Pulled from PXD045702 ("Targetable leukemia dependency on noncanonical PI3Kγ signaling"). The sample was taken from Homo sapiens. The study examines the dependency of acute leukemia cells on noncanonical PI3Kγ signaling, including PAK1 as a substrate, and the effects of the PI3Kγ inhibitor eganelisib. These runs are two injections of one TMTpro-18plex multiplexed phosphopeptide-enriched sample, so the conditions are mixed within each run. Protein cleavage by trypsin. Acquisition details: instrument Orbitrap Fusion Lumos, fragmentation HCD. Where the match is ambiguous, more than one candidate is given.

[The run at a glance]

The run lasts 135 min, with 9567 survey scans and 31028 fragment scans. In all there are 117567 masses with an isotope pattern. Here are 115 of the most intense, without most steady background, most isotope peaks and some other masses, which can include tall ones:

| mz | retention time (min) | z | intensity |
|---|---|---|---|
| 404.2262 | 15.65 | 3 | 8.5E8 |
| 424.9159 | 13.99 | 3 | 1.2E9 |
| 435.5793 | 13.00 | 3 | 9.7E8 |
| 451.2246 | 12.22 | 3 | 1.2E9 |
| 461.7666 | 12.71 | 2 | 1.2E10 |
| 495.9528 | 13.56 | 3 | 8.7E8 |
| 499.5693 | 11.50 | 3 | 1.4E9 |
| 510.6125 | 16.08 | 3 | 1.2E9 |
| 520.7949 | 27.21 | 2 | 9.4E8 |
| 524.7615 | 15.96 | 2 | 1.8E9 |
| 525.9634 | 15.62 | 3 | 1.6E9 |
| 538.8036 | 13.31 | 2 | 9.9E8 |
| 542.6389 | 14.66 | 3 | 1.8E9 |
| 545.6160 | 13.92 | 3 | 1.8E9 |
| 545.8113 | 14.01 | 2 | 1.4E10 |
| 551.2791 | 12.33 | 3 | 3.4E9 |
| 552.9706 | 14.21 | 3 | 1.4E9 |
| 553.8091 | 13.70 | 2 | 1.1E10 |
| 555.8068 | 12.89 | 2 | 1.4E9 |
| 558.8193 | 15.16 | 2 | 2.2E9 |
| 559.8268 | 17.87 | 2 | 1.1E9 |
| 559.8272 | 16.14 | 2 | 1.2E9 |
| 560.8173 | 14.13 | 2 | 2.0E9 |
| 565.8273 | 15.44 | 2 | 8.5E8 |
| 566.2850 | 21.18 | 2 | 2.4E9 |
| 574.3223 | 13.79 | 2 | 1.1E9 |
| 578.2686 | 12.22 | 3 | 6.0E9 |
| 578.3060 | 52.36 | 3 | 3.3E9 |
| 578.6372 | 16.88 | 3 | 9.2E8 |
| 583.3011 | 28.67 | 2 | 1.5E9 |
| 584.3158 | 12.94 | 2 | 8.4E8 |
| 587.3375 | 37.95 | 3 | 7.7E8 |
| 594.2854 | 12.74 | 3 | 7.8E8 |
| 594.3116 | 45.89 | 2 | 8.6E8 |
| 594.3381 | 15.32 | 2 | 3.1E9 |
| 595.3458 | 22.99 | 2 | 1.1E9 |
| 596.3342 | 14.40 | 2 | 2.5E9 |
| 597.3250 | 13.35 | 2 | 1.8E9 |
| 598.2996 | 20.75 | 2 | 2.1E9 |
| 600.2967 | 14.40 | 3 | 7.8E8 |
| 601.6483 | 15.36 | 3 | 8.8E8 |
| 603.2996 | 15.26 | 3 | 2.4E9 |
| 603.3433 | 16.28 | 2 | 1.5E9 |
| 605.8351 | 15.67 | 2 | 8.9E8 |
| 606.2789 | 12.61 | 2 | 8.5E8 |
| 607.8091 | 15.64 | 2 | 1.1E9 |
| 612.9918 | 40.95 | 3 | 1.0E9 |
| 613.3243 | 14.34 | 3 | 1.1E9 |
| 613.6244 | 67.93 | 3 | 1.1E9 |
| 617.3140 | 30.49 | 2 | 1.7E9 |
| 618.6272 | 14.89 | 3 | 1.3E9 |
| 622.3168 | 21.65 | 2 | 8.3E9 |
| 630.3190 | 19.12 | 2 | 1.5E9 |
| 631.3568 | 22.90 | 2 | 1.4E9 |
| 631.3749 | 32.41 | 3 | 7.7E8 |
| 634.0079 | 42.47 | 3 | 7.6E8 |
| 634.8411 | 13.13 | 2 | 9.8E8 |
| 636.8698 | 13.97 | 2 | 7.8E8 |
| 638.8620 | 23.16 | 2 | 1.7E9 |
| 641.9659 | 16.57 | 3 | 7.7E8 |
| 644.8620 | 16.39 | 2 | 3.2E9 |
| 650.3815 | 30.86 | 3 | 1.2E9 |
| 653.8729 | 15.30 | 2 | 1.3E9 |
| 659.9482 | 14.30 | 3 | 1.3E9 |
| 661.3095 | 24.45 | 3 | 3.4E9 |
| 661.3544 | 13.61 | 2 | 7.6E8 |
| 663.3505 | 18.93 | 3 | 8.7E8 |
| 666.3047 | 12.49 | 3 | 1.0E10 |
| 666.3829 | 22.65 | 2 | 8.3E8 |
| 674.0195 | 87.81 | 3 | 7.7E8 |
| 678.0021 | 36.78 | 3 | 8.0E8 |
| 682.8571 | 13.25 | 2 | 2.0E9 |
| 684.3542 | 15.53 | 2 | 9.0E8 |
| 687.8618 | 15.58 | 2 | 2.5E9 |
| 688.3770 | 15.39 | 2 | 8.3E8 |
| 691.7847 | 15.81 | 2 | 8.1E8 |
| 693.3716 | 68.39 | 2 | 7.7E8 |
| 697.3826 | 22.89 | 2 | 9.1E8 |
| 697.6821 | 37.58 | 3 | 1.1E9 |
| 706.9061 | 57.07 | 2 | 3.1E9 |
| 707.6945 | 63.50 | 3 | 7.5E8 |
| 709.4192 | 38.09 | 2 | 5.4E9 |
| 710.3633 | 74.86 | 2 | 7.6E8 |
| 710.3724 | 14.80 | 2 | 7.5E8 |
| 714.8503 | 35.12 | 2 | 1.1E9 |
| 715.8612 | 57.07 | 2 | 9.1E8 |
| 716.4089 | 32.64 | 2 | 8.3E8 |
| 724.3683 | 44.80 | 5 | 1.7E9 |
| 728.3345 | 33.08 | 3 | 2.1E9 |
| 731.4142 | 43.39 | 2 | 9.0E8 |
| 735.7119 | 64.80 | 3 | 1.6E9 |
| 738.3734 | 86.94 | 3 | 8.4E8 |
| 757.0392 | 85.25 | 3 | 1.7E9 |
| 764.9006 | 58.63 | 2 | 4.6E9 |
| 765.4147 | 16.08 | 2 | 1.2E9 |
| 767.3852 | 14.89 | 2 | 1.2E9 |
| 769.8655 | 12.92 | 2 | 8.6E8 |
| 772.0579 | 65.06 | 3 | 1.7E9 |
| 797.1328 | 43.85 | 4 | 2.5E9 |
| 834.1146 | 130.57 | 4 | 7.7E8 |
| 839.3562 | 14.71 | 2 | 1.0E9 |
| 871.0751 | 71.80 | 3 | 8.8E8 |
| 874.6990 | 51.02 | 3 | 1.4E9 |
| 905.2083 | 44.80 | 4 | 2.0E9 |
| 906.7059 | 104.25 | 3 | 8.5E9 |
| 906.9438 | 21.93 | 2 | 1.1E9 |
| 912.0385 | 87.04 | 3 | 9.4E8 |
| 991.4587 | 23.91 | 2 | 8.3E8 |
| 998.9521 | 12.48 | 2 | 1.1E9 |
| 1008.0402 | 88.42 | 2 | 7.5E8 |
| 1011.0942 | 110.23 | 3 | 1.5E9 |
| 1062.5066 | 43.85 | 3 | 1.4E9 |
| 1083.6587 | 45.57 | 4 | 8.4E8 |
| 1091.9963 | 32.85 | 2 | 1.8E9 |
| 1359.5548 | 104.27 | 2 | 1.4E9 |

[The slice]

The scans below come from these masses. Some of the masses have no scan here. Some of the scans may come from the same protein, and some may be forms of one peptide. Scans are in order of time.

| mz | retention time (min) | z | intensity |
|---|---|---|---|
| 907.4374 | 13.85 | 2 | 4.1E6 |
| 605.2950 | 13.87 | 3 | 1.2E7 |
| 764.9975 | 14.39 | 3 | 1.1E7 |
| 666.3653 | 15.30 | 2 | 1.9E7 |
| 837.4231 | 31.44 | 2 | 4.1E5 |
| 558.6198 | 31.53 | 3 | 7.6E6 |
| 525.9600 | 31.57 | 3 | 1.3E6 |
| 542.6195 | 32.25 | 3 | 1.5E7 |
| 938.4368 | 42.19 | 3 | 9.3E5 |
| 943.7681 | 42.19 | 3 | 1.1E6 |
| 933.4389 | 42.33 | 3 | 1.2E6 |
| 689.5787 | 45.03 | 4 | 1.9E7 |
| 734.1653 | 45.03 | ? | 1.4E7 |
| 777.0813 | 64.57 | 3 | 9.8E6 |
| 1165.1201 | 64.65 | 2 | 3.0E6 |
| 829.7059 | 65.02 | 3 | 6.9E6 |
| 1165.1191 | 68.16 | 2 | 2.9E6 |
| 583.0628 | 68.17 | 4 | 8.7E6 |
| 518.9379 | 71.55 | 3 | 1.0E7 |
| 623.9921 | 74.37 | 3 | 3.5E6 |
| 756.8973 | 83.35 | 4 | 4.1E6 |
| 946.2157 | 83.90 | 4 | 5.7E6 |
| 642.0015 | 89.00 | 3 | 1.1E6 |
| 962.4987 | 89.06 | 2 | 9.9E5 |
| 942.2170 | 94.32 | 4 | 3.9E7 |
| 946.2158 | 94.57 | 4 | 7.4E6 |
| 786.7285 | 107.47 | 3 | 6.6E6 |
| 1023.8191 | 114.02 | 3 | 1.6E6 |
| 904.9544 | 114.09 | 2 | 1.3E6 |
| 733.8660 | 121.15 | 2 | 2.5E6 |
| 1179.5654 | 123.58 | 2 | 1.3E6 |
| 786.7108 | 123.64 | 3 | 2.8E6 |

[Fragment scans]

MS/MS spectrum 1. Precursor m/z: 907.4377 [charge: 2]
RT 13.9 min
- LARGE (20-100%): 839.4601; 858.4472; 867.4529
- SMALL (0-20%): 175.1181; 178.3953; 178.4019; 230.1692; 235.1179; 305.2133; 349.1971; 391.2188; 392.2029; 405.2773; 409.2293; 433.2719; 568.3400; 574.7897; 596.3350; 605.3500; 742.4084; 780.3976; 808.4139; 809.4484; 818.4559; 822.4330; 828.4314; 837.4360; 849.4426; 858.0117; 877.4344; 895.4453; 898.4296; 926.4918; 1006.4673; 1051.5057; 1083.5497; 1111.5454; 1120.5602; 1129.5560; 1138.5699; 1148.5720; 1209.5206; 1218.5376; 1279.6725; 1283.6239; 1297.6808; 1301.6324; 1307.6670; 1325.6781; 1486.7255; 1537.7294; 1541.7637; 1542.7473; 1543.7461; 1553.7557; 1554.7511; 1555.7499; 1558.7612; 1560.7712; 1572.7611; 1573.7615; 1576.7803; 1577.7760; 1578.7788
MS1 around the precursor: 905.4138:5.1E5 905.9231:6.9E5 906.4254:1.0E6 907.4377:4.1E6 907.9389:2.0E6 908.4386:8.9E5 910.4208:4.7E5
Explained peaks: [(175.1181, "y1"), (235.1179, "int PH"), (305.2133, "tag ion"), (391.2188, "y3-H2O"), (392.2029, "y3-NH3"), (405.2773, "a1"), (409.2293, "y3"), (433.2719, "b1"), (568.3400, "a2"), (596.3350, "b2"), (605.3500, "y5"), (742.4084, "y6"), (808.4139, "b4"), (822.4330, "y7-NH3"), (839.4601, "y7"), (858.4472, "parent-H3PO4++"), (877.4344, "b5-H3PO4"), (898.4296, "parent-H2O++"), (1006.4673, "y8"), (1111.5454, "b7-H3PO4"), (1120.5602, "y10-H3PO4"), (1209.5206, "b7"), (1218.5376, "y10"), (1283.6239, "y11-H3PO4"), (1307.6670, "b9-H3PO4"), (1541.7637, "b11-H3PO4")]
Shortlist:
1) [TMTpro]-QYPDS[Phospho]PHPVPHR - 99%

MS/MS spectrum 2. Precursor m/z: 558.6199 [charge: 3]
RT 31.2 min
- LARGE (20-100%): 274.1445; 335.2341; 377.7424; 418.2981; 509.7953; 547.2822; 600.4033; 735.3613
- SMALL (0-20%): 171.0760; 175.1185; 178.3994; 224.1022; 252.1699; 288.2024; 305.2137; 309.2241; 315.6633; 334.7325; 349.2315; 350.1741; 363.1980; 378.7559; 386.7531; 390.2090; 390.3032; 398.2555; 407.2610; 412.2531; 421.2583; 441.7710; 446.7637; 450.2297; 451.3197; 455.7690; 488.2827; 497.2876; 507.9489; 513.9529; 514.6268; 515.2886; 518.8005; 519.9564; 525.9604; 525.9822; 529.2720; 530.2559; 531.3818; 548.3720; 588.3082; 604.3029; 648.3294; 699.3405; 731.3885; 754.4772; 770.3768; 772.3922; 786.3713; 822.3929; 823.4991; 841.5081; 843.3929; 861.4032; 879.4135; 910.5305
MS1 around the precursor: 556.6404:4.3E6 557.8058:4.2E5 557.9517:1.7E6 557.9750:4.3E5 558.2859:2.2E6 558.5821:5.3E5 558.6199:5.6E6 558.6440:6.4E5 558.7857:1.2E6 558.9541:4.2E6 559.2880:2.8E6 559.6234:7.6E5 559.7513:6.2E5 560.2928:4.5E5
Explained peaks: [(175.1185, "y1"), (274.1445, "y5++"), (305.2137, "tag ion"), (315.6633, "y6-H2O++"), (363.1980, "y3"), (390.3032, "a1"), (418.2981, "b1"), (450.2297, "y4"), (525.9604, "parent-H3PO4+++"), (529.2720, "y5-H2O"), (530.2559, "y5-NH3"), (531.3818, "b2"), (547.2822, "y5"), (600.4033, "b3-H3PO4"), (648.3294, "y6"), (735.3613, "y7"), (754.4772, "b5-H3PO4"), (822.3929, "y8"), (841.5081, "b6-H3PO4"), (861.4032, "y9-H2O"), (879.4135, "y9")]
Shortlist:
1) [TMTpro]-IIS[Phospho]PGSSTPSSTR - 99%

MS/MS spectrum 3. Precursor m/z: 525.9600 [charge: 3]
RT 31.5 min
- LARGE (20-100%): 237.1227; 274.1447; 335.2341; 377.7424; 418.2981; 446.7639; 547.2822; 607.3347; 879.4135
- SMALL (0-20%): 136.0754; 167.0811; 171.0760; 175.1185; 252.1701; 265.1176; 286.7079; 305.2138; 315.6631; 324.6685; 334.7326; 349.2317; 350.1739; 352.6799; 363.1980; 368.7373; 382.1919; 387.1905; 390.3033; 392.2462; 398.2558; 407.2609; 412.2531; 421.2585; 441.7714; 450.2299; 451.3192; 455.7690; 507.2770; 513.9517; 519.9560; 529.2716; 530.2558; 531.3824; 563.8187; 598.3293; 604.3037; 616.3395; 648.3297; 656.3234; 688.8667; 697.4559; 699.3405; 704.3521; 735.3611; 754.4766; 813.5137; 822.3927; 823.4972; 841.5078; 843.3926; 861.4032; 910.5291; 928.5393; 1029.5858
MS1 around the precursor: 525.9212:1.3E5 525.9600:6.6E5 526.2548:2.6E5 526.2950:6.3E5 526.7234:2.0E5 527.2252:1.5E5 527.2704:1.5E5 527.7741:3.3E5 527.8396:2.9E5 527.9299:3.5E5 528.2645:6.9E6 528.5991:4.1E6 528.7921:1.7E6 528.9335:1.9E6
Relative to scan 2, the neutral mass is about 97.98 Da lighter. Shared peaks include that scan's y3, y4, y5, y5++, y6, y7, y8 and y9.
Explained peaks: [(167.0811, "int S[Dehydrated]P"), (175.1185, "y1"), (274.1447, "y5++"), (305.2138, "tag ion"), (315.6631, "y6-H2O++"), (324.6685, "y6++"), (363.1980, "y3"), (390.3033, "a1"), (418.2981, "b1"), (450.2299, "y4"), (519.9560, "parent-H2O+++"), (529.2716, "y5-H2O"), (530.2558, "y5-NH3"), (531.3824, "b2"), (547.2822, "y5"), (648.3297, "y6"), (697.4559, "b4"), (735.3611, "y7"), (754.4766, "b5"), (813.5137, "a6"), (822.3927, "y8"), (823.4972, "b6-H2O"), (841.5078, "b6"), (861.4032, "y9-H2O"), (879.4135, "y9"), (910.5291, "b7-H2O"), (928.5393, "b7"), (1029.5858, "b8")]
Shortlist:
1) [TMTpro]-IIS[Dehydrated]PGSSTPSSTR - 90%

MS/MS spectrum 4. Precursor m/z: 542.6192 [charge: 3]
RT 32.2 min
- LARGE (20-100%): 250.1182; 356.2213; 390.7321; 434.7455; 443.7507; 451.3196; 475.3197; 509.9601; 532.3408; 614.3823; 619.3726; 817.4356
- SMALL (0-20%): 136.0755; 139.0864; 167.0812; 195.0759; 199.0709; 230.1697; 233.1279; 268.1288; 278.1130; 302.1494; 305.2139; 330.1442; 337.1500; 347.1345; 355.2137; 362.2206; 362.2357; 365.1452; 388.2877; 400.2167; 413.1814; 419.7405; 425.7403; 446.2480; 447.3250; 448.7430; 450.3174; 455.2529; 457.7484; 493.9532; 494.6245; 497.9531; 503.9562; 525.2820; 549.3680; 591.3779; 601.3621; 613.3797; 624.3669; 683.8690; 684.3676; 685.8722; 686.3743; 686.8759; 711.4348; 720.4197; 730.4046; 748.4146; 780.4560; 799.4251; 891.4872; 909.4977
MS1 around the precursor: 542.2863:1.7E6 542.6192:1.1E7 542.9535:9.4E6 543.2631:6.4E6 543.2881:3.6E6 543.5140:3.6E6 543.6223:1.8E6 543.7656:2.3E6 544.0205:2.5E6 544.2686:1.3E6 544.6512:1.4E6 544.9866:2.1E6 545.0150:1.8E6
Explained peaks: [(136.0755, "immonium Y"), (305.2139, "tag ion"), (356.2213, "y3++"), (362.2357, "b1"), (390.7321, "y4-H3PO4++"), (447.3250, "a2"), (451.3196, "y1"), (455.2529, "y5-H3PO4++"), (475.3197, "b2"), (509.9601, "parent-H3PO4+++"), (532.3408, "b3"), (591.3779, "a4"), (601.3621, "b4-H2O"), (614.3823, "y2"), (619.3726, "b4"), (711.4348, "y3"), (720.4197, "a5"), (730.4046, "b5-H2O"), (748.4146, "b5"), (780.4560, "y4-H3PO4"), (817.4356, "b6-H3PO4"), (909.4977, "y5-H3PO4")]
Shortlist:
1) [TMTpro]-GLGSES[Phospho]PYK[TMTpro] - 99%

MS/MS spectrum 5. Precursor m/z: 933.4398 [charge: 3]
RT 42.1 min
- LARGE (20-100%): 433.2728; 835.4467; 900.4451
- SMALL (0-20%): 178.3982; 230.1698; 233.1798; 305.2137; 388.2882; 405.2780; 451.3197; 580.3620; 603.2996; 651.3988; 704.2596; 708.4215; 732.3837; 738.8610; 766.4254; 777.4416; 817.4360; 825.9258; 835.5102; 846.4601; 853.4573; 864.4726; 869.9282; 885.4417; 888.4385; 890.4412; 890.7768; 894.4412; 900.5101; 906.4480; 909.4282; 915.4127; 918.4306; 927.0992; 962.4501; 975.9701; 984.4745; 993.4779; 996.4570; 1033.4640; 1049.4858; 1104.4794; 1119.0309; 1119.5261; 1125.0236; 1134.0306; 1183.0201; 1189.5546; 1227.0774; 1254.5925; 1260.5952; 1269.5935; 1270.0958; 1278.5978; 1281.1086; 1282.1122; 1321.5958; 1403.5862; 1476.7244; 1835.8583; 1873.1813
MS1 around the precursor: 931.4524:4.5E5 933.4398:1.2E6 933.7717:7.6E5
Explained peaks: [(305.2137, "tag ion"), (405.2780, "a1"), (433.2728, "b1"), (451.3197, "y1"), (580.3620, "y2"), (603.2996, "b8++"), (708.4215, "y3"), (732.3837, "b4"), (738.8610, "b11++"), (777.4416, "y4-H3PO4"), (825.9258, "y12-H3PO4++"), (864.4726, "y5-H3PO4"), (890.4412, "y13-H3PO4++"), (900.4451, "parent-H3PO4+++"), (909.4282, "b14-H2O++"), (918.4306, "b14++"), (927.0992, "parent-H2O+++"), (962.4501, "y5"), (984.4745, "y15-H3PO4++"), (996.4570, "b16-H3PO4++"), (1033.4640, "y15++"), (1049.4858, "b7"), (1134.0306, "y18-H3PO4++"), (1183.0201, "y18++"), (1321.5958, "y8"), (1835.8583, "b14")]
Shortlist:
1) [TMTpro]-QPSDGMERPSSLMDSS[Phospho]QEK[TMTpro] as its M+1 isotope - 75%
2) [TMTpro]-QPSDGMERPSSLMDS[Phospho]SQEK[TMTpro] as its M+1 isotope - 20%

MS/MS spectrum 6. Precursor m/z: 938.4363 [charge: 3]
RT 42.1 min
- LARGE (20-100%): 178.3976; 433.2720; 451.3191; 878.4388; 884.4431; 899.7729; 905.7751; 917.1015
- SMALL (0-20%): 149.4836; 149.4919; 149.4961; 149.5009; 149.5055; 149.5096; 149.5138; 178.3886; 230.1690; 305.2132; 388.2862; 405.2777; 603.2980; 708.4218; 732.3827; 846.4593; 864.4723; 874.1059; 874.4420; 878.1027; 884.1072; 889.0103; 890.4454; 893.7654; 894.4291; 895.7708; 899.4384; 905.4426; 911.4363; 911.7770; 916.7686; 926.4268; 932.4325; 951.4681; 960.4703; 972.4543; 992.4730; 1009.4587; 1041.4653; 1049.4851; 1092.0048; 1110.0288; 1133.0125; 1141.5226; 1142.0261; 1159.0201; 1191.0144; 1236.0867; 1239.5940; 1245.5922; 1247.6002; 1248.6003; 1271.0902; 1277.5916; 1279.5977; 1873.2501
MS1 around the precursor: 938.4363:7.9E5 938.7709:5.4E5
Explained peaks: [(305.2132, "tag ion"), (405.2777, "a1"), (433.2720, "b1"), (451.3191, "y1"), (603.2980, "b8++"), (708.4218, "y3"), (732.3827, "b4"), (864.4723, "y5-H3PO4"), (905.7751, "parent-H3PO4+++"), (917.1015, "parent-CH4SO+++"), (926.4268, "b14++"), (932.4325, "parent-H2O+++"), (992.4730, "y15-H3PO4++"), (1009.4587, "y15-CH4SO++"), (1041.4653, "y15++"), (1049.4851, "b7"), (1133.0125, "b18-H3PO4++"), (1142.0261, "y18-H3PO4++"), (1159.0201, "y18-CH4SO++"), (1191.0144, "y18++")]
Shortlist:
1) [TMTpro]-QPSDGMERPSSLM[Oxidation]DSS[Phospho]QEK[TMTpro] - 55%
2) [TMTpro]-QPSDGMERPSSLM[Oxidation]DS[Phospho]SQEK[TMTpro] - 30%

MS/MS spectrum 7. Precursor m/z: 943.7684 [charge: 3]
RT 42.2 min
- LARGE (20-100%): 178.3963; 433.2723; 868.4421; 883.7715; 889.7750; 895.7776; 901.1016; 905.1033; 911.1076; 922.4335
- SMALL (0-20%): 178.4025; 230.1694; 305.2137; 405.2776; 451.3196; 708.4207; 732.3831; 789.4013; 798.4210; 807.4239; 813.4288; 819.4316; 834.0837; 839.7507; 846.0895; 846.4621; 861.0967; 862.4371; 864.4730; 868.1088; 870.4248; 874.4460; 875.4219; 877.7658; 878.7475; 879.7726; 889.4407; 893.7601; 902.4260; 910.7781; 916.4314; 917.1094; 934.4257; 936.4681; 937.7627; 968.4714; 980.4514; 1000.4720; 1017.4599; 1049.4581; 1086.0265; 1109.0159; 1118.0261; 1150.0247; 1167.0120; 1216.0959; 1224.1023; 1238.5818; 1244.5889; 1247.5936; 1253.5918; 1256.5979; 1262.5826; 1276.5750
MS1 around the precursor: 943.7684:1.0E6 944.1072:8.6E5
Explained peaks: [(305.2137, "tag ion"), (405.2776, "a1"), (433.2723, "b1"), (451.3196, "y1"), (708.4207, "y3"), (732.3831, "b4"), (789.4013, "b5"), (864.4730, "y5-H3PO4"), (875.4219, "y4"), (911.1076, "parent-H3PO4+++"), (922.4335, "parent-CH4SO+++"), (934.4257, "b14++"), (937.7627, "parent-H2O+++"), (1000.4720, "y15-H3PO4++"), (1017.4599, "y15-CH4SO++"), (1049.4581, "y15++"), (1150.0247, "y18-H3PO4++")]
Shortlist:
1) [TMTpro]-QPSDGM[Oxidation]ERPSSLM[Oxidation]DSS[Phospho]QEK[TMTpro] - 75%
2) [TMTpro]-QPSDGM[Oxidation]ERPSSLM[Oxidation]DS[Phospho]SQEK[TMTpro] - 10%

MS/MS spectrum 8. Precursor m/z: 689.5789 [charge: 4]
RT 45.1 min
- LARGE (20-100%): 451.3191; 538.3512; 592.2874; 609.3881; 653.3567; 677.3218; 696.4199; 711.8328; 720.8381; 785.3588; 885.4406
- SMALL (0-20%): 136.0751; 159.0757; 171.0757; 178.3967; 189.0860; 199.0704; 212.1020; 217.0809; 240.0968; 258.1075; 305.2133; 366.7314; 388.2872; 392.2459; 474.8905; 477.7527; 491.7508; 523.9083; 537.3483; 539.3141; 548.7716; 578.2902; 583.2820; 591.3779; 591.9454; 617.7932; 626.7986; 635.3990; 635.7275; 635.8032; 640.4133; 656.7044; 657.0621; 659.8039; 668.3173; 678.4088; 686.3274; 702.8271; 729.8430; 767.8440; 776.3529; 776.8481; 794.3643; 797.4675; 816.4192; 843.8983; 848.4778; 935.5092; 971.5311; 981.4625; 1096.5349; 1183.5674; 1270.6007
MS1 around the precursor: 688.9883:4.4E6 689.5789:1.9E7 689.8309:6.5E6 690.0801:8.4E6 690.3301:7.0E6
Explained peaks: [(136.0751, "immonium Y"), (159.0757, "int SA"), (171.0757, "int ST-H2O"), (189.0860, "int ST"), (199.0704, "int SE-H2O"), (212.1020, "int PN"), (217.0809, "int SE"), (305.2133, "tag ion"), (392.2459, "b1"), (451.3191, "y1"), (477.7527, "y7-NH3++"), (538.3512, "y2"), (539.3141, "b2"), (591.3779, "y3-H2O"), (609.3881, "y3"), (653.3567, "b3"), (678.4088, "y4-H2O"), (696.4199, "y4"), (797.4675, "y5"), (816.4192, "b4"), (885.4406, "b5-H3PO4"), (971.5311, "y7"), (1096.5349, "b7-H3PO4"), (1183.5674, "b8-H3PO4"), (1270.6007, "b9-H3PO4")]
Shortlist:
1) [TMTpro]-SFNYS[Phospho]PNSSTSEVSSTSASK[TMTpro] - 99%

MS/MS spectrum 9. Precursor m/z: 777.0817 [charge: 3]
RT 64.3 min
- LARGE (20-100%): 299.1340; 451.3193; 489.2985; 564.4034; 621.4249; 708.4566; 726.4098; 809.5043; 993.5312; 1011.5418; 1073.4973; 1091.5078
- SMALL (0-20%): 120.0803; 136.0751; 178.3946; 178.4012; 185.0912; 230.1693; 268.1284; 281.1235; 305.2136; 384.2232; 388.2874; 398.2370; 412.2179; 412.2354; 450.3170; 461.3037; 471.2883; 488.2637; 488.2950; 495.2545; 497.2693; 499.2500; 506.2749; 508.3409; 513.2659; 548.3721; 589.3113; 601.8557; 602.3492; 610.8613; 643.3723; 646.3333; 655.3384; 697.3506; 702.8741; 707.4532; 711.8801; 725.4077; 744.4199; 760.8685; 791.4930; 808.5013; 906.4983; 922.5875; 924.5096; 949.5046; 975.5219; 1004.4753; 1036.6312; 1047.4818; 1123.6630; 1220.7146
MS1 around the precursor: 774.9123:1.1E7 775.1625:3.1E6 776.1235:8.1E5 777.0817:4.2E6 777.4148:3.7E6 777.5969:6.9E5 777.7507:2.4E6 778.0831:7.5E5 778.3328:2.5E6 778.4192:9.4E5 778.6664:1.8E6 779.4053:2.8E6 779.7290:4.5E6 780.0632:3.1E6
Explained peaks: [(185.0912, "int SP"), (281.1235, "int PSN-H2O"), (299.1340, "int PSN"), (305.2136, "tag ion"), (412.2179, "int PSNL"), (451.3193, "y1"), (461.3037, "a2"), (471.2883, "b2-H2O"), (489.2985, "b2"), (513.2659, "int PSNLT"), (564.4034, "y2"), (601.8557, "y9-H2O++"), (602.3492, "y9-NH3++"), (610.8613, "y9++"), (621.4249, "y3"), (643.3723, "b4"), (708.4566, "y4"), (726.4098, "b5-H3PO4"), (744.4199, "parent-H3PO4+++"), (791.4930, "y5-H2O"), (809.5043, "y5"), (922.5875, "y6"), (924.5096, "b7-H3PO4"), (1004.4753, "b7-H2O"), (1011.5418, "b8-H3PO4"), (1036.6312, "y7"), (1091.5078, "b8-H2O"), (1123.6630, "y8"), (1220.7146, "y9")]
Shortlist:
1) [TMTpro]-PSPGT[Phospho]PTSPSNLTSGLK[TMTpro] - 95%

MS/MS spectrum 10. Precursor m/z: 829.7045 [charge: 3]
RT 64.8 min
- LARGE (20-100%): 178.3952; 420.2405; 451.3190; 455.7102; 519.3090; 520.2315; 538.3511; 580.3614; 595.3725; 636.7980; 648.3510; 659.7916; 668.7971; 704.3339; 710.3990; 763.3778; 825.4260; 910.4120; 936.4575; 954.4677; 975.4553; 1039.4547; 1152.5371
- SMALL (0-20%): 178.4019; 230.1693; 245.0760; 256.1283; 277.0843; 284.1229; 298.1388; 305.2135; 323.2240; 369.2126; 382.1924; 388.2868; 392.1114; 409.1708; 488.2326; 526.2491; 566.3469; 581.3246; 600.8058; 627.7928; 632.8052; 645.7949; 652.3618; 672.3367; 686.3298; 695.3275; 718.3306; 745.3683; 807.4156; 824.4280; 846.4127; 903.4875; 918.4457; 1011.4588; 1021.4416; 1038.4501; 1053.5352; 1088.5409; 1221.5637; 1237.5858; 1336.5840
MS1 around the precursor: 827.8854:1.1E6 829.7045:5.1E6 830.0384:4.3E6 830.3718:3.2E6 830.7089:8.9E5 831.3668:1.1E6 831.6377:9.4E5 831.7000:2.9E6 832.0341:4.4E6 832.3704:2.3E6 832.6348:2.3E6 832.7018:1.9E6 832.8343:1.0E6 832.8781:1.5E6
Explained peaks: [(245.0760, "int ED"), (277.0843, "int M[Oxidation]E"), (305.2135, "tag ion"), (392.1114, "int EDM[Oxidation]"), (420.2405, "b1"), (451.3190, "y1"), (519.3090, "b2"), (538.3511, "y2"), (595.3725, "y3"), (648.3510, "b3"), (710.3990, "y4"), (745.3683, "b4-H2O"), (763.3778, "b4"), (807.4156, "y5-H2O"), (825.4260, "y5"), (846.4127, "b5-CH4SO"), (910.4120, "b5"), (936.4575, "y6-H2O"), (954.4677, "y6"), (975.4553, "b6-CH4SO"), (1011.4588, "a6"), (1021.4416, "b6-H2O"), (1039.4547, "b6"), (1053.5352, "y7"), (1088.5409, "b7-CH4SO"), (1152.5371, "b7"), (1221.5637, "b8-H3PO4"), (1237.5858, "y9-H3PO4"), (1336.5840, "b9-H3PO4")]
Shortlist:
1) [TMTpro]-DVEDM[Oxidation]ELS[Phospho]DVEDDGSK[TMTpro] - 99%

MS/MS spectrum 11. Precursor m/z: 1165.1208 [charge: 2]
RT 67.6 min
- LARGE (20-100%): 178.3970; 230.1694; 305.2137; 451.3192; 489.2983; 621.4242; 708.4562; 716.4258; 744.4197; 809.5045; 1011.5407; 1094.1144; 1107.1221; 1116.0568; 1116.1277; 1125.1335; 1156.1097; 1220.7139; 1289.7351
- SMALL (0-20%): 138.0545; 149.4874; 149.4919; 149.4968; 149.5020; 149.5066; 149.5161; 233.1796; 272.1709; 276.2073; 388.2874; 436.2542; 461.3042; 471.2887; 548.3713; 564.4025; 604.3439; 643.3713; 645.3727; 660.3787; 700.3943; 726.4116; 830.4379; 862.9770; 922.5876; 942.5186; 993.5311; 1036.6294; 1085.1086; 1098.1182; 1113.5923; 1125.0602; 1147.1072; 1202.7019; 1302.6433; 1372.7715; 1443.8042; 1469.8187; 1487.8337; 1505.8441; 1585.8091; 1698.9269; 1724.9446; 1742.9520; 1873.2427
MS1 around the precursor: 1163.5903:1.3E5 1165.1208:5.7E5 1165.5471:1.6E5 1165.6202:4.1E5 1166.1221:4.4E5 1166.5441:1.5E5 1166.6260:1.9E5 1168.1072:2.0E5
Same neutral mass as scan 9, at another charge, but 3 min later. A modification may sit on another residue here, which would move the fragments between the two sites. Recurring here: scan 9's y1, y2, y3, y4, y5, y6, y7 and y9.
Explained peaks: [(305.2137, "tag ion"), (451.3192, "y1"), (461.3042, "a2"), (471.2887, "b2-H2O"), (489.2983, "b2"), (564.4025, "y2"), (621.4242, "y3"), (643.3713, "b4"), (645.3727, "y10-H3PO4++"), (708.4562, "y4"), (716.4258, "a5"), (726.4116, "b5-H2O"), (744.4197, "b5"), (809.5045, "y5"), (922.5876, "y6"), (942.5186, "b7"), (1011.5407, "b8-H3PO4"), (1036.6294, "y7"), (1116.1277, "parent-H3PO4++"), (1156.1097, "parent-H2O++"), (1202.7019, "y9-H2O"), (1220.7139, "y9"), (1289.7351, "y10-H3PO4"), (1487.8337, "y12-H3PO4"), (1585.8091, "y12"), (1742.9520, "y15-H3PO4")]
Shortlist:
1) [TMTpro]-PSPGTPTS[Phospho]PSNLTSGLK[TMTpro] - 99%

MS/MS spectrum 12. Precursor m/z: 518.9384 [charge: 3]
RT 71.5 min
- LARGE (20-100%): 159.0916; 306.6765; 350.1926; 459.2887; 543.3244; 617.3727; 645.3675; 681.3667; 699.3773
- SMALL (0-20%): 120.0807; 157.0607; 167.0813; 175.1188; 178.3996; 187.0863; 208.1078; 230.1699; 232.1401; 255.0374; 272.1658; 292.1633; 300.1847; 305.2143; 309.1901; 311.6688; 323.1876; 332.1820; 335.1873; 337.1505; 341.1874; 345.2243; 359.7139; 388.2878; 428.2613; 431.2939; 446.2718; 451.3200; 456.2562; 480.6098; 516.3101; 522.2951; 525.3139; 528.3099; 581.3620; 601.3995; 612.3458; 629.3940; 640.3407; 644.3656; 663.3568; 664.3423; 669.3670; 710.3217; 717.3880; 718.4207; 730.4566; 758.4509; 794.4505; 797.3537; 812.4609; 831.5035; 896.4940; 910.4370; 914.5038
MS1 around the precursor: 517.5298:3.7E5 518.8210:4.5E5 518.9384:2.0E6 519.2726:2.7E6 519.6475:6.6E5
Explained peaks: no ion series assigned
Shortlist: not identified

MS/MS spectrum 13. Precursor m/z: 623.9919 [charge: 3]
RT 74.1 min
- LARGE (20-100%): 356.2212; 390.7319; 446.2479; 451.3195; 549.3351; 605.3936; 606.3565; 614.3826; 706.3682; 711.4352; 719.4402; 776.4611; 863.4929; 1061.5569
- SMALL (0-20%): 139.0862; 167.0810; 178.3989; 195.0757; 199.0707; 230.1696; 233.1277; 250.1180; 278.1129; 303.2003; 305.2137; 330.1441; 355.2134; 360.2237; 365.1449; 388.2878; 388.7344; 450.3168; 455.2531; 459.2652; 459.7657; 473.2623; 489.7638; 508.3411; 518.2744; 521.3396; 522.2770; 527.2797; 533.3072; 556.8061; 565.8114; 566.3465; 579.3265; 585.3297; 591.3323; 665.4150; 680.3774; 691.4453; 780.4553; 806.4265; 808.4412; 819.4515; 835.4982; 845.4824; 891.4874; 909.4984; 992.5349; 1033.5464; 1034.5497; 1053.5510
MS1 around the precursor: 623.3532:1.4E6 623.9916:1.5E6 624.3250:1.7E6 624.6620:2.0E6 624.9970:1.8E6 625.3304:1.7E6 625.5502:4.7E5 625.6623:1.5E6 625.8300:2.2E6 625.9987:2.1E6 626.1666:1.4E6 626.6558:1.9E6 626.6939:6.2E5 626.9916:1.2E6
Compared with scan 4, the neutral mass is about 244.12 Da heavier. The peaks in common include scan 4's y1, y2, y3 and y3++. Moved by the same mass: that scan's b1 to 606.3565 (b3 here), b2 to 719.4402 (b4 here), b3 to 776.4611 (b5 here), b4 to 863.4929 (b6 here), b5 to 992.5349 (b7 here).
Explained peaks: [(305.2137, "tag ion"), (356.2212, "y3++"), (390.7319, "y4-H3PO4++"), (451.3195, "y1"), (455.2531, "y5-H3PO4++"), (521.3396, "a2"), (527.2797, "y7-H3PO4++"), (549.3351, "b2"), (591.3323, "parent-H3PO4+++"), (606.3565, "b3"), (614.3826, "y2"), (691.4453, "a4"), (711.4352, "y3"), (719.4402, "b4"), (776.4611, "b5"), (780.4553, "y4-H3PO4"), (835.4982, "a6"), (845.4824, "b6-H2O"), (863.4929, "b6"), (909.4984, "y5-H3PO4"), (992.5349, "b7"), (1053.5510, "y7-H3PO4"), (1061.5569, "b8-H3PO4")]
Shortlist:
1) [TMTpro]-PFGLGSES[Phospho]PYK[TMTpro] - 99%

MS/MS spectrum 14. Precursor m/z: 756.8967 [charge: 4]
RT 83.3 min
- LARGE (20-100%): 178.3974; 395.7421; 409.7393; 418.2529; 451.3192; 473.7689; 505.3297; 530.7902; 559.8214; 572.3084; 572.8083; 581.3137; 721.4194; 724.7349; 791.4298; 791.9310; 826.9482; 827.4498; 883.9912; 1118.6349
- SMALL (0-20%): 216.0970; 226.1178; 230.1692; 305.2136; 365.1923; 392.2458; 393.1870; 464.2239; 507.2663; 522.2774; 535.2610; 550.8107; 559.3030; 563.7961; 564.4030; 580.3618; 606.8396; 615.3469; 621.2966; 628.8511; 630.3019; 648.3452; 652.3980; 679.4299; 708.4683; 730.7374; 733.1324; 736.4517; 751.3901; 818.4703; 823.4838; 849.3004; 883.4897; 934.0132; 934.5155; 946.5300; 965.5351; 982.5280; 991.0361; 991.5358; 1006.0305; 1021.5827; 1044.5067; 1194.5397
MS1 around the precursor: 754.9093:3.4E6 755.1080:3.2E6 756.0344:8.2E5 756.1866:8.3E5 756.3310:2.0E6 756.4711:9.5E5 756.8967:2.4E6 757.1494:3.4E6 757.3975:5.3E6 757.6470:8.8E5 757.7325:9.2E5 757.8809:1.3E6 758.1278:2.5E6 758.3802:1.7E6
Explained peaks: [(216.0970, "int NT"), (226.1178, "int PQ"), (305.2136, "tag ion"), (392.2458, "b1"), (393.1870, "int PTGH"), (451.3192, "y1"), (505.3297, "b2"), (550.8107, "y8-H2O++"), (559.8214, "y8++"), (580.3618, "y2"), (648.3452, "y10-NH3++"), (652.3980, "b3"), (679.4299, "y3"), (721.4194, "b4-H3PO4"), (736.4517, "y4"), (791.4298, "y13++"), (791.9310, "y13++ iso1"), (818.4703, "b5-H3PO4"), (823.4838, "y5"), (826.9482, "y14++"), (827.4498, "y14++ iso1"), (883.4897, "y15++"), (883.9912, "y15++ iso1"), (934.0132, "y16++"), (946.5300, "b6-H3PO4"), (982.5280, "y17-NH3++"), (991.0361, "y17++"), (991.5358, "y17++ iso1"), (1021.5827, "y7"), (1044.5067, "b6"), (1118.6349, "y8")]
Shortlist:
1) [TMTpro]-SLFS[Phospho]PQNTLAAPTGHPPTSGVEK[TMTpro] - 99%

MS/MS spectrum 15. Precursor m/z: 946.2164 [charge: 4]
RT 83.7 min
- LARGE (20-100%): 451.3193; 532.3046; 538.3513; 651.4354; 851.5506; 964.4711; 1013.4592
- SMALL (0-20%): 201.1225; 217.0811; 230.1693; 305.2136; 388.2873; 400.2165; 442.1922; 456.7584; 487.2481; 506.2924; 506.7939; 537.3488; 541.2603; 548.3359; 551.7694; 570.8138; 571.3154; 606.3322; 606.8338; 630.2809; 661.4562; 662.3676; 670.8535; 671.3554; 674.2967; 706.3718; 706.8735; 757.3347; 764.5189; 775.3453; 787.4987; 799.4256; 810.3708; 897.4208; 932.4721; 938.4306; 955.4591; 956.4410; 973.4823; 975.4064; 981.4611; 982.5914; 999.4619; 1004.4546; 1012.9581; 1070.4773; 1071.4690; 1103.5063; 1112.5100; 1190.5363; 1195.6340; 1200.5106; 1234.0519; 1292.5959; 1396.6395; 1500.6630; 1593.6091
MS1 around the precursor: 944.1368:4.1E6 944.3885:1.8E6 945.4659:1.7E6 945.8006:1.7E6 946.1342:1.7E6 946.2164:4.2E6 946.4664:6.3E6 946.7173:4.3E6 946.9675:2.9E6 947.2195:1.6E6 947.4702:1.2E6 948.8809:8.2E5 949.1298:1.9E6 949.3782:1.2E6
Explained peaks: [(201.1225, "int SL"), (217.0811, "int DT"), (305.2136, "tag ion"), (442.1922, "int PTQD"), (451.3193, "y1"), (532.3046, "b3-H3PO4"), (538.3513, "y2"), (548.3359, "int DK[TMTpro]"), (630.2809, "b3"), (651.4354, "y3"), (764.5189, "y4"), (810.3708, "b5-H2O"), (851.5506, "y5"), (938.4306, "b6-H2O"), (956.4410, "b6"), (964.4711, "b12-H3PO4++"), (973.4823, "b7-H3PO4"), (982.5914, "y6"), (1004.4546, "b12-H2O++"), (1013.4592, "b12++"), (1071.4690, "b7"), (1103.5063, "b14-H2O++"), (1112.5100, "b14++"), (1190.5363, "b16-H2O++"), (1200.5106, "b8"), (1234.0519, "b17-H2O++"), (1292.5959, "b18++"), (1500.6630, "b22-H2O++"), (1593.6091, "b11")]
Shortlist:
1) [TMTpro]-SGT[Phospho]PTQDEM[Oxidation]MDK[TMTpro]PTSSSVDTMSLLSK[TMTpro] - 50%
2) [TMTpro]-SGT[Phospho]PTQDEMM[Oxidation]DK[TMTpro]PTSSSVDTMSLLSK[TMTpro] - 45%
3) [TMTpro]-S[Phospho]GTPTQDEMM[Oxidation]DK[TMTpro]PTSSSVDTMSLLSK[TMTpro] - 5%

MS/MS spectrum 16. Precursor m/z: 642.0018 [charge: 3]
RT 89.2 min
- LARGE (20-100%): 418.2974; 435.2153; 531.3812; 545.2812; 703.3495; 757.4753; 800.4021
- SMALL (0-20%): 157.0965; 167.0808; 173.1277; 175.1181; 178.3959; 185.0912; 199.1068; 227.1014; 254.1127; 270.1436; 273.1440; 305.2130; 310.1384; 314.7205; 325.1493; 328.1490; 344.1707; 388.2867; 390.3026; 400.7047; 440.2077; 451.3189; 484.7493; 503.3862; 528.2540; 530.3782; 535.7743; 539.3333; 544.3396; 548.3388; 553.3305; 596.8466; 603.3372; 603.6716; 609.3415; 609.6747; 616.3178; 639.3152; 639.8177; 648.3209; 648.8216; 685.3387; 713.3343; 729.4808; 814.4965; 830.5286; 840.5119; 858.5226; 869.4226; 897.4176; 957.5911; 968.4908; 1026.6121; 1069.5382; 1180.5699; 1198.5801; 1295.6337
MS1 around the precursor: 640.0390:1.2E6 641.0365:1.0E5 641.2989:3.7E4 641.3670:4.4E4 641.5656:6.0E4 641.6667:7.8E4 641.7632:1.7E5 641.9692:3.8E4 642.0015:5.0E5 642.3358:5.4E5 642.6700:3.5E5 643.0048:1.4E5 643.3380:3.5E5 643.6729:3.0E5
Explained peaks: [(157.0965, "int PS-CO"), (167.0808, "int PS-H2O"), (175.1181, "y1"), (185.0912, "int PS"), (199.1068, "int PE-CO"), (227.1014, "int PE"), (273.1440, "y4++"), (305.2130, "tag ion"), (310.1384, "int PET-H2O"), (328.1490, "int PET"), (344.1707, "y2-NH3"), (390.3026, "a1"), (400.7047, "y7++"), (418.2974, "b1"), (435.2153, "y8-H3PO4++"), (484.7493, "y9-H3PO4++"), (503.3862, "a2"), (528.2540, "y4-NH3"), (531.3812, "b2"), (545.2812, "y4"), (609.3415, "parent-H3PO4+++"), (616.3178, "y5"), (648.3209, "y12-H3PO4++"), (685.3387, "y6-H2O"), (703.3495, "y6"), (729.4808, "a4"), (757.4753, "b4"), (800.4021, "y7"), (830.5286, "a5"), (840.5119, "b5-H2O"), (858.5226, "b5"), (869.4226, "y8-H3PO4"), (957.5911, "b6"), (968.4908, "y9-H3PO4"), (1026.6121, "b7-H3PO4"), (1069.5382, "y10-H3PO4"), (1198.5801, "y11-H3PO4"), (1295.6337, "y12-H3PO4")]
Shortlist:
1) [TMTpro]-LLPETVS[Phospho]PSAPSWR - 99%

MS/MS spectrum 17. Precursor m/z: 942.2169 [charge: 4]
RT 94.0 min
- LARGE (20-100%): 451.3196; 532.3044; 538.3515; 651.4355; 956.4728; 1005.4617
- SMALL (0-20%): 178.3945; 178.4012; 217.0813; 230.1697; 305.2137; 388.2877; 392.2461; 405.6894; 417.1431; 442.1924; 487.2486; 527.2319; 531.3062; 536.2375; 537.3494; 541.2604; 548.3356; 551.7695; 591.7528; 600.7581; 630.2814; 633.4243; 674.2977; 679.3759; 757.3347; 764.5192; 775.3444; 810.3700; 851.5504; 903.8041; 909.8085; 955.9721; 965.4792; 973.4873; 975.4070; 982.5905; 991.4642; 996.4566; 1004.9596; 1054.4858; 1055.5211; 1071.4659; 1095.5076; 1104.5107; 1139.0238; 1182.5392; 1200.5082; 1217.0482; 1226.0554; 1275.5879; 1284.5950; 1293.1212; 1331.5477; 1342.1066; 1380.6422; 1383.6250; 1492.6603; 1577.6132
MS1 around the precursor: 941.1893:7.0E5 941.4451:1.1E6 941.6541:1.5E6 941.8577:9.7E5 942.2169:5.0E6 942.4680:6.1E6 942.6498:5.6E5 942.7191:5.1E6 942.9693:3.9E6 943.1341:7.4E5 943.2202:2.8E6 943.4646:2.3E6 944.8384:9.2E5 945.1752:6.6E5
Explained peaks: [(217.0813, "int DT"), (305.2137, "tag ion"), (392.2461, "b1"), (442.1924, "int PTQD"), (451.3196, "y1"), (532.3044, "b3-H3PO4"), (538.3515, "y2"), (548.3356, "int DK[TMTpro]"), (630.2814, "b3"), (633.4243, "y3-H2O"), (651.4355, "y3"), (679.3759, "int MDK[TMTpro]"), (764.5192, "y4"), (810.3700, "b5-H2O"), (851.5504, "y5"), (956.4728, "b12-H3PO4++"), (973.4873, "b7-H3PO4"), (982.5905, "y6"), (996.4566, "b12-H2O++"), (1005.4617, "b12++"), (1055.5211, "b14-H3PO4++"), (1071.4659, "b7"), (1095.5076, "b14-H2O++"), (1104.5107, "b14++"), (1139.0238, "b15-H2O++"), (1182.5392, "b16-H2O++"), (1200.5082, "b8"), (1226.0554, "b17-H2O++"), (1275.5879, "b18-H2O++"), (1284.5950, "b18++"), (1293.1212, "b19-H3PO4++"), (1331.5477, "b9"), (1342.1066, "b19++"), (1383.6250, "b20-H2O++"), (1492.6603, "b22-H2O++"), (1577.6132, "b11")]
Shortlist:
1) [TMTpro]-SGT[Phospho]PTQDEMMDK[TMTpro]PTSSSVDTMSLLSK[TMTpro] - 95%

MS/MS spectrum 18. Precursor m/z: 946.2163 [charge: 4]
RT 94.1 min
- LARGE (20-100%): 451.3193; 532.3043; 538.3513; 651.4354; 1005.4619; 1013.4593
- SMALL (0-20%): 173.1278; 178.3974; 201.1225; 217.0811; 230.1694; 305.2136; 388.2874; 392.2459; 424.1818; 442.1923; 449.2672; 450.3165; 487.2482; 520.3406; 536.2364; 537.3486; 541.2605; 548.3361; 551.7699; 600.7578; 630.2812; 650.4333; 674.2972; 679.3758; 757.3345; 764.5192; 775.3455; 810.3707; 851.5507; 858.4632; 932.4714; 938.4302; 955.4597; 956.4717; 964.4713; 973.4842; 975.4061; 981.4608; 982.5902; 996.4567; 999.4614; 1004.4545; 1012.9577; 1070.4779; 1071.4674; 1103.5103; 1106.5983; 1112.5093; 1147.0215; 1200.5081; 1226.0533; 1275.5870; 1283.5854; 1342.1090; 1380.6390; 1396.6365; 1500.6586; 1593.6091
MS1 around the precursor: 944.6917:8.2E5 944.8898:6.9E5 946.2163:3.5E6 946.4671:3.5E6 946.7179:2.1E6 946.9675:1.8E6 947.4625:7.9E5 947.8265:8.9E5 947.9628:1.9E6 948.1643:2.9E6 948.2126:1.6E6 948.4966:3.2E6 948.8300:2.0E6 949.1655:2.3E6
Compared with scan 17, the neutral mass is about 16.00 Da heavier. Recurring here: scan 17's b7, b8, y1, y2, y3, y4, y5 and y6. Moved by the same mass, divided by the ion's charge: that scan's b11 to 1593.6091, b12++ to 1013.4593, b14++ to 1112.5093.
Explained peaks: [(173.1278, "int SL-CO"), (201.1225, "int SL"), (217.0811, "int DT"), (305.2136, "tag ion"), (392.2459, "b1"), (442.1923, "int PTQD"), (449.2672, "b2"), (451.3193, "y1"), (520.3406, "y2-H2O"), (532.3043, "b3-H3PO4"), (538.3513, "y2"), (548.3361, "int DK[TMTpro]"), (630.2812, "b3"), (651.4354, "y3"), (764.5192, "y4"), (810.3707, "b5-H2O"), (851.5507, "y5"), (858.4632, "b6-H3PO4"), (938.4302, "b6-H2O"), (964.4713, "b12-H3PO4++"), (973.4842, "b7-H3PO4"), (982.5902, "y6"), (1004.4545, "b12-H2O++"), (1013.4593, "b12++"), (1071.4674, "b7"), (1103.5103, "b14-H2O++"), (1112.5093, "b14++"), (1147.0215, "b15-H2O++"), (1200.5081, "b8"), (1283.5854, "b18-H2O++"), (1500.6586, "b22-H2O++"), (1593.6091, "b11")]
Shortlist:
1) [TMTpro]-SGT[Phospho]PTQDEMM[Oxidation]DK[TMTpro]PTSSSVDTMSLLSK[TMTpro] - 55%
2) [TMTpro]-SGT[Phospho]PTQDEM[Oxidation]MDK[TMTpro]PTSSSVDTMSLLSK[TMTpro] - 45%

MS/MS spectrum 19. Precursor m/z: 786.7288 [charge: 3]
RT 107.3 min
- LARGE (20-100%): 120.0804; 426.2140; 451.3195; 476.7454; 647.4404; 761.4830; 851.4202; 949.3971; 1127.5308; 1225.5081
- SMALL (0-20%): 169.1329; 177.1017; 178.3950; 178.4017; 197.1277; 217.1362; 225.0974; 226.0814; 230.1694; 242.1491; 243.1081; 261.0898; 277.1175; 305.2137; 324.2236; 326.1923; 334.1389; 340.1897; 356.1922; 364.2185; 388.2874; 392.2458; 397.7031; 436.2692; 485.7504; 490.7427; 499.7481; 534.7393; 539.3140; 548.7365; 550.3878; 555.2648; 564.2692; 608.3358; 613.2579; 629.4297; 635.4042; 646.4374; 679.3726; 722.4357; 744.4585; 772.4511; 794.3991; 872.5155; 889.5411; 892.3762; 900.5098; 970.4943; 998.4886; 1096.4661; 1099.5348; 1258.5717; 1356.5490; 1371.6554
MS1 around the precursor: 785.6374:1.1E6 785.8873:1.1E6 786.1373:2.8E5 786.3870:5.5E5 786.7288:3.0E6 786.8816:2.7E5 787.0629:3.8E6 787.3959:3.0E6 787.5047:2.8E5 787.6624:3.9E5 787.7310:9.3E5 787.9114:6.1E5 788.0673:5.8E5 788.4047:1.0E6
Explained peaks: [(120.0804, "immonium F"), (169.1329, "int PV-CO"), (197.1277, "int PV"), (242.1491, "int LQ"), (243.1081, "int QN"), (261.0898, "int EM"), (277.1175, "int FE"), (305.2137, "tag ion"), (324.2236, "y3++"), (334.1389, "int GFE"), (356.1922, "int LQN"), (392.2458, "b1"), (451.3195, "y1"), (539.3140, "b2"), (550.3878, "y2"), (608.3358, "b3-H3PO4"), (629.4297, "y3-H2O"), (647.4404, "y3"), (679.3726, "b4-H3PO4"), (744.4585, "y4-NH3"), (761.4830, "y4"), (794.3991, "b5-H3PO4"), (851.4202, "b6-H3PO4"), (872.5155, "y5-NH3"), (889.5411, "y5"), (892.3762, "b5"), (949.3971, "b6"), (998.4886, "b7-H3PO4"), (1096.4661, "b7"), (1127.5308, "b8-H3PO4"), (1225.5081, "b8"), (1258.5717, "b9-H3PO4"), (1356.5490, "b9"), (1371.6554, "b10-H3PO4")]
Shortlist:
1) [TMTpro]-SFS[Phospho]ADGFEMLQNPVK[TMTpro] - 99%

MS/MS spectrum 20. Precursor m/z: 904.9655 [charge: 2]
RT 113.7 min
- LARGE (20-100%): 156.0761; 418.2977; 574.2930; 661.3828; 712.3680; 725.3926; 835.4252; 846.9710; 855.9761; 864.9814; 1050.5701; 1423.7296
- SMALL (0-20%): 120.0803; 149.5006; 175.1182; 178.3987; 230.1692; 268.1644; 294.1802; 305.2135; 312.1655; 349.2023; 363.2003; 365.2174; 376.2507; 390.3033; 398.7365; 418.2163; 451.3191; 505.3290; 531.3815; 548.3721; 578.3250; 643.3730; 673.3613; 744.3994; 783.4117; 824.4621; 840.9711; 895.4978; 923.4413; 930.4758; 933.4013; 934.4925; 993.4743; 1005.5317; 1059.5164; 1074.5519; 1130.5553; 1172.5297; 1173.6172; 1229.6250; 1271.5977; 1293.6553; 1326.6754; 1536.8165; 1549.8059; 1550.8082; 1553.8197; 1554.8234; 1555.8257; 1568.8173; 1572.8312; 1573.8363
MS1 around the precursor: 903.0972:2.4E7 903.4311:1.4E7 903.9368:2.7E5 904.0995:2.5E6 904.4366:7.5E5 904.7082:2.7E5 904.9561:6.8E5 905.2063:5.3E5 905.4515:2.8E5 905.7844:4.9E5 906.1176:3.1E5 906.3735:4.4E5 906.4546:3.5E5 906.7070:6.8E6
Explained peaks: [(120.0803, "immonium F"), (175.1182, "y1"), (268.1644, "int PGL"), (305.2135, "tag ion"), (390.3033, "a1"), (418.2977, "b1"), (505.3290, "b2"), (661.3828, "b4-H3PO4"), (783.4117, "y7"), (855.9761, "parent-H3PO4++"), (1050.5701, "y10"), (1293.6553, "y13-H3PO4")]
Shortlist:
1) [TMTpro]-LSSS[Phospho]PGLFGAFSVR - 80%
2) [TMTpro]-LSS[Phospho]SPGLFGAFSVR - 10%

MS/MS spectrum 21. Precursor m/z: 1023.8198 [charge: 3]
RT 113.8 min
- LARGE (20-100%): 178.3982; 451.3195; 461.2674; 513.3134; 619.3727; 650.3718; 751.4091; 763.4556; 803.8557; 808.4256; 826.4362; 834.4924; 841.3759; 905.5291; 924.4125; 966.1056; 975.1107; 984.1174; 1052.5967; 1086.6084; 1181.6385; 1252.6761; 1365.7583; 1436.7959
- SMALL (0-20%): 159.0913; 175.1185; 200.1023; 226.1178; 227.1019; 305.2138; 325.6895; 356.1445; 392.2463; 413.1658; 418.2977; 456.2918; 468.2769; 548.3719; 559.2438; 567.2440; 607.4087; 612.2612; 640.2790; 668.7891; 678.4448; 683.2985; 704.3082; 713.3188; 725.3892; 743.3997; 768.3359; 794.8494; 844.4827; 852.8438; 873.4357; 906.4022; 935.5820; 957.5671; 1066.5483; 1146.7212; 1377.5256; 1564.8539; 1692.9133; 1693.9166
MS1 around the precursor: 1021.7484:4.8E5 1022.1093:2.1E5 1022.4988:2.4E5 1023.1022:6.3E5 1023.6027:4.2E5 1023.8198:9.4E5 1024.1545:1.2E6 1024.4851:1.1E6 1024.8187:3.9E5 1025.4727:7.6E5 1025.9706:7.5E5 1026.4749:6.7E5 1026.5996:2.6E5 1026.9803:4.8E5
Explained peaks: [(175.1185, "y1"), (200.1023, "int AQ"), (226.1178, "int GPA"), (227.1019, "int PE"), (305.2138, "tag ion"), (325.6895, "y6++"), (356.1445, "int PEE"), (392.2463, "b1"), (413.1658, "int PEEG"), (456.2918, "y4"), (461.2674, "b2-H3PO4"), (513.3134, "y5"), (559.2438, "b2"), (612.2612, "int PEEGAQ"), (650.3718, "y6"), (713.3188, "b4"), (743.3997, "b5-H3PO4"), (763.4556, "y7"), (834.4924, "y8"), (841.3759, "b5"), (905.5291, "y9"), (924.4125, "b6-H3PO4"), (1052.5967, "y10"), (1181.6385, "y11"), (1252.6761, "y12"), (1365.7583, "y13"), (1377.5256, "b9"), (1436.7959, "y14"), (1564.8539, "y15"), (1692.9133, "y17"), (1693.9166, "y17 iso1")]
Shortlist:
1) [TMTpro]-SS[Phospho]PGQT[Phospho]PEEGAQALAEFAALHGPALR - 95%

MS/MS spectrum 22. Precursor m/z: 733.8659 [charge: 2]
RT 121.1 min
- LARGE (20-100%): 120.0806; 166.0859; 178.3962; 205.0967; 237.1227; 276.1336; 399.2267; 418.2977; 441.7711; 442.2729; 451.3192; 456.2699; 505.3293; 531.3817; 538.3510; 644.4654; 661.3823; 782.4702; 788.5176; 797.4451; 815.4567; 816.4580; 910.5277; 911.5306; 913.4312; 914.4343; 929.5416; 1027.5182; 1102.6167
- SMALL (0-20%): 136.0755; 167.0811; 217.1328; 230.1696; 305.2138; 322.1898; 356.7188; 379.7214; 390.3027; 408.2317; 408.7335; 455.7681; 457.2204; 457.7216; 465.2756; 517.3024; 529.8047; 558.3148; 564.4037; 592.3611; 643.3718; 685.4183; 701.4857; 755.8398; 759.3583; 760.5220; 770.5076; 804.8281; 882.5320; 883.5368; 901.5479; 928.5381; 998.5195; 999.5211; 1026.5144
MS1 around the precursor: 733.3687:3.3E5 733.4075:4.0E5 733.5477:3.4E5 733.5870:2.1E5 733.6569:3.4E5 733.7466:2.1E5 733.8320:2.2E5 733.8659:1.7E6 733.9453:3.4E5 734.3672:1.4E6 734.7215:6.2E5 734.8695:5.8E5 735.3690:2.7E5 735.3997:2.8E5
Explained peaks: [(120.0806, "immonium F"), (166.0859, "y1"), (237.1227, "y2"), (276.1336, "y3-H2O"), (305.2138, "tag ion"), (390.3027, "a1"), (418.2977, "b1"), (505.3293, "b2"), (592.3611, "b3"), (661.3823, "b4-H3PO4"), (759.3583, "b4"), (815.4567, "b6-H3PO4"), (816.4580, "b6-H3PO4 iso1"), (913.4312, "b6"), (914.4343, "b6 iso1"), (928.5381, "b7-H3PO4"), (998.5195, "a7"), (999.5211, "a7 iso1"), (1026.5144, "b7")]
Shortlist:
1) [TMTpro]-LSSS[Phospho]PGLFGAF - 98%

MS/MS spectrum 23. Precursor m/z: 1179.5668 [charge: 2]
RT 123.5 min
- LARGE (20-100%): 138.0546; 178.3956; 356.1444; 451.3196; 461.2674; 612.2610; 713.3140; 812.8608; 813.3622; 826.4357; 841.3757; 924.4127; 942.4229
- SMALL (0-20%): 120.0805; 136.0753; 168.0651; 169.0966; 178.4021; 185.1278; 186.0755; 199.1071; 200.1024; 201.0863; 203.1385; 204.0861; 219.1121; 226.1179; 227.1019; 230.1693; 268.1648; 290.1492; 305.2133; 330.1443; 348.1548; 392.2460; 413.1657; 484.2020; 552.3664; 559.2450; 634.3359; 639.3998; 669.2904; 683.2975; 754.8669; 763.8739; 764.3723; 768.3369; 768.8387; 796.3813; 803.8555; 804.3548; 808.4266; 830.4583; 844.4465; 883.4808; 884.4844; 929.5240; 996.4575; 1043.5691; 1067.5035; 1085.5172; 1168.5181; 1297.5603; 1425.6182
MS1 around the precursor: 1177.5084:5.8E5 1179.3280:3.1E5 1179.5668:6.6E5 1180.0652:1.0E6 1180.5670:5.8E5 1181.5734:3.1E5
Against scan 21, the neutral mass is about 711.32 Da lighter. Shared peaks include that scan's b1, b2, b4 and b5.
Explained peaks: [(120.0805, "immonium F"), (185.1278, "y2-H2O"), (203.1385, "y2"), (290.1492, "int FAA"), (305.2133, "tag ion"), (330.1443, "int AEF-H2O"), (348.1548, "int AEF"), (356.1444, "int PEE"), (392.2460, "b1"), (413.1657, "int PEEG"), (461.2674, "b2-H3PO4"), (484.2020, "int PEEGA"), (559.2450, "b2"), (612.2610, "int PEEGAQ"), (713.3140, "b4"), (841.3757, "b5"), (844.4465, "b6-H3PO4"), (924.4127, "b6-H2O"), (942.4229, "b6"), (1168.5181, "b8"), (1297.5603, "b9"), (1425.6182, "b11")]
Shortlist:
1) [TMTpro]-SS[Phospho]PGQTPEEGAQALAEFAAL - 90%

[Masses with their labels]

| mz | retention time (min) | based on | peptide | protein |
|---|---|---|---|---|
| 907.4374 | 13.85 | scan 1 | [TMTpro]-QYPDS[Phospho]PHPVPHR | RPRD2 |
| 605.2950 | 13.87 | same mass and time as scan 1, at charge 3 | [TMTpro]-QYPDS[Phospho]PHPVPHR | RPRD2 |
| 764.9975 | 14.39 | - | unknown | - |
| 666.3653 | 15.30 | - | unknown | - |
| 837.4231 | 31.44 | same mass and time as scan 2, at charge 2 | [TMTpro]-IIS[Phospho]PGSSTPSSTR | RPRD2 |
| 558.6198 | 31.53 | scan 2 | [TMTpro]-IIS[Phospho]PGSSTPSSTR | RPRD2 |
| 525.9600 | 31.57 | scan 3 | [TMTpro]-IIS[Dehydrated]PGSSTPSSTR | RPRD2 |
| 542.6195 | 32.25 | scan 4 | [TMTpro]-GLGSES[Phospho]PYK[TMTpro] | RPRD2 |
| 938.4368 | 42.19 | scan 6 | [TMTpro]-QPSDGMERPSSLM[Oxidation]DSS[Phospho]QEK[TMTpro] (site uncertain) | RPRD2 |
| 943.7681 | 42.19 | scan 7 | [TMTpro]-QPSDGM[Oxidation]ERPSSLM[Oxidation]DSS[Phospho]QEK[TMTpro] (site uncertain) | RPRD2 |
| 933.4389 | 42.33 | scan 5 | [TMTpro]-QPSDGMERPSSLMDSS[Phospho]QEK[TMTpro] as its M+1 isotope (site uncertain) | RPRD2 |
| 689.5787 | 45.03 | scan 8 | [TMTpro]-SFNYS[Phospho]PNSSTSEVSSTSASK[TMTpro] | RPRD2 |
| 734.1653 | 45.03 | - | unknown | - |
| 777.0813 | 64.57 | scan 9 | [TMTpro]-PSPGT[Phospho]PTSPSNLTSGLK[TMTpro] | RPRD2 |
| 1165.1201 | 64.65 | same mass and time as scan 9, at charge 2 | [TMTpro]-PSPGT[Phospho]PTSPSNLTSGLK[TMTpro] | RPRD2 |
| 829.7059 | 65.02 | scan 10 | [TMTpro]-DVEDM[Oxidation]ELS[Phospho]DVEDDGSK[TMTpro] | RPRD2 |
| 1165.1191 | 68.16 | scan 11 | [TMTpro]-PSPGTPTS[Phospho]PSNLTSGLK[TMTpro] | RPRD2 |
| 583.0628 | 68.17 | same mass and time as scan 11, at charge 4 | [TMTpro]-PSPGTPTS[Phospho]PSNLTSGLK[TMTpro] | RPRD2 |
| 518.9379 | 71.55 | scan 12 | unknown | - |
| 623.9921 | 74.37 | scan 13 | [TMTpro]-PFGLGSES[Phospho]PYK[TMTpro] | RPRD2 |
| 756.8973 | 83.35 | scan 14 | [TMTpro]-SLFS[Phospho]PQNTLAAPTGHPPTSGVEK[TMTpro] | RPRD2 |
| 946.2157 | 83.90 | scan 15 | [TMTpro]-SGT[Phospho]PTQDEM[Oxidation]MDK[TMTpro]PTSSSVDTMSLLSK[TMTpro] (site uncertain) | RPRD2 |
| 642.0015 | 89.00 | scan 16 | [TMTpro]-LLPETVS[Phospho]PSAPSWR | CBX6 |
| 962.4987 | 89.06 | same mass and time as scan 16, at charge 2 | [TMTpro]-LLPETVS[Phospho]PSAPSWR | CBX6 |
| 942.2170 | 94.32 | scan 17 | [TMTpro]-SGT[Phospho]PTQDEMMDK[TMTpro]PTSSSVDTMSLLSK[TMTpro] | RPRD2 |
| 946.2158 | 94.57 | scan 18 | [TMTpro]-SGT[Phospho]PTQDEMM[Oxidation]DK[TMTpro]PTSSSVDTMSLLSK[TMTpro] (site uncertain) | RPRD2 |
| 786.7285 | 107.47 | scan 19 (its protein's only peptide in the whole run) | [TMTpro]-SFS[Phospho]ADGFEMLQNPVK[TMTpro] | RESF1 (rests on one peptide) |
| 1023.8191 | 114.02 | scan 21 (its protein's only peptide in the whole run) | [TMTpro]-SS[Phospho]PGQT[Phospho]PEEGAQALAEFAALHGPALR | TTLL12 (rests on one peptide) |
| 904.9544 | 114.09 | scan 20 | [TMTpro]-LSSS[Phospho]PGLFGAFSVR (site uncertain) | RPRD2 |
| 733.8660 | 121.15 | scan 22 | [TMTpro]-LSSS[Phospho]PGLFGAF | RPRD2 |
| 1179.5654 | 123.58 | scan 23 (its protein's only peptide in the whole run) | [TMTpro]-SS[Phospho]PGQTPEEGAQALAEFAAL | TTLL12 (rests on one peptide) |
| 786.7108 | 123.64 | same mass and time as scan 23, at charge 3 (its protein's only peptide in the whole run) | [TMTpro]-SS[Phospho]PGQTPEEGAQALAEFAAL | TTLL12 (rests on one peptide) |

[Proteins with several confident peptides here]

- Scans 1, 2, 3, 4, 5, 6, 7, 8, 9, 10, 11, 13, 14, 15, 17, 18, 20 and 22: 12 peptides of Regulation of nuclear pre-mRNA domain-containing protein 2 (RPRD2, Q5VT52). These scans cover residues 367-382, 478-494, 589-608, 730-768, 791-820, 906-919 and 961-995 of its 1461 residues.
- Scans 21 and 23: 2 peptides of Tubulin--tyrosine ligase-like protein 12 (TTLL12, Q14166). These scans cover residues 15-40 of its 644 residues.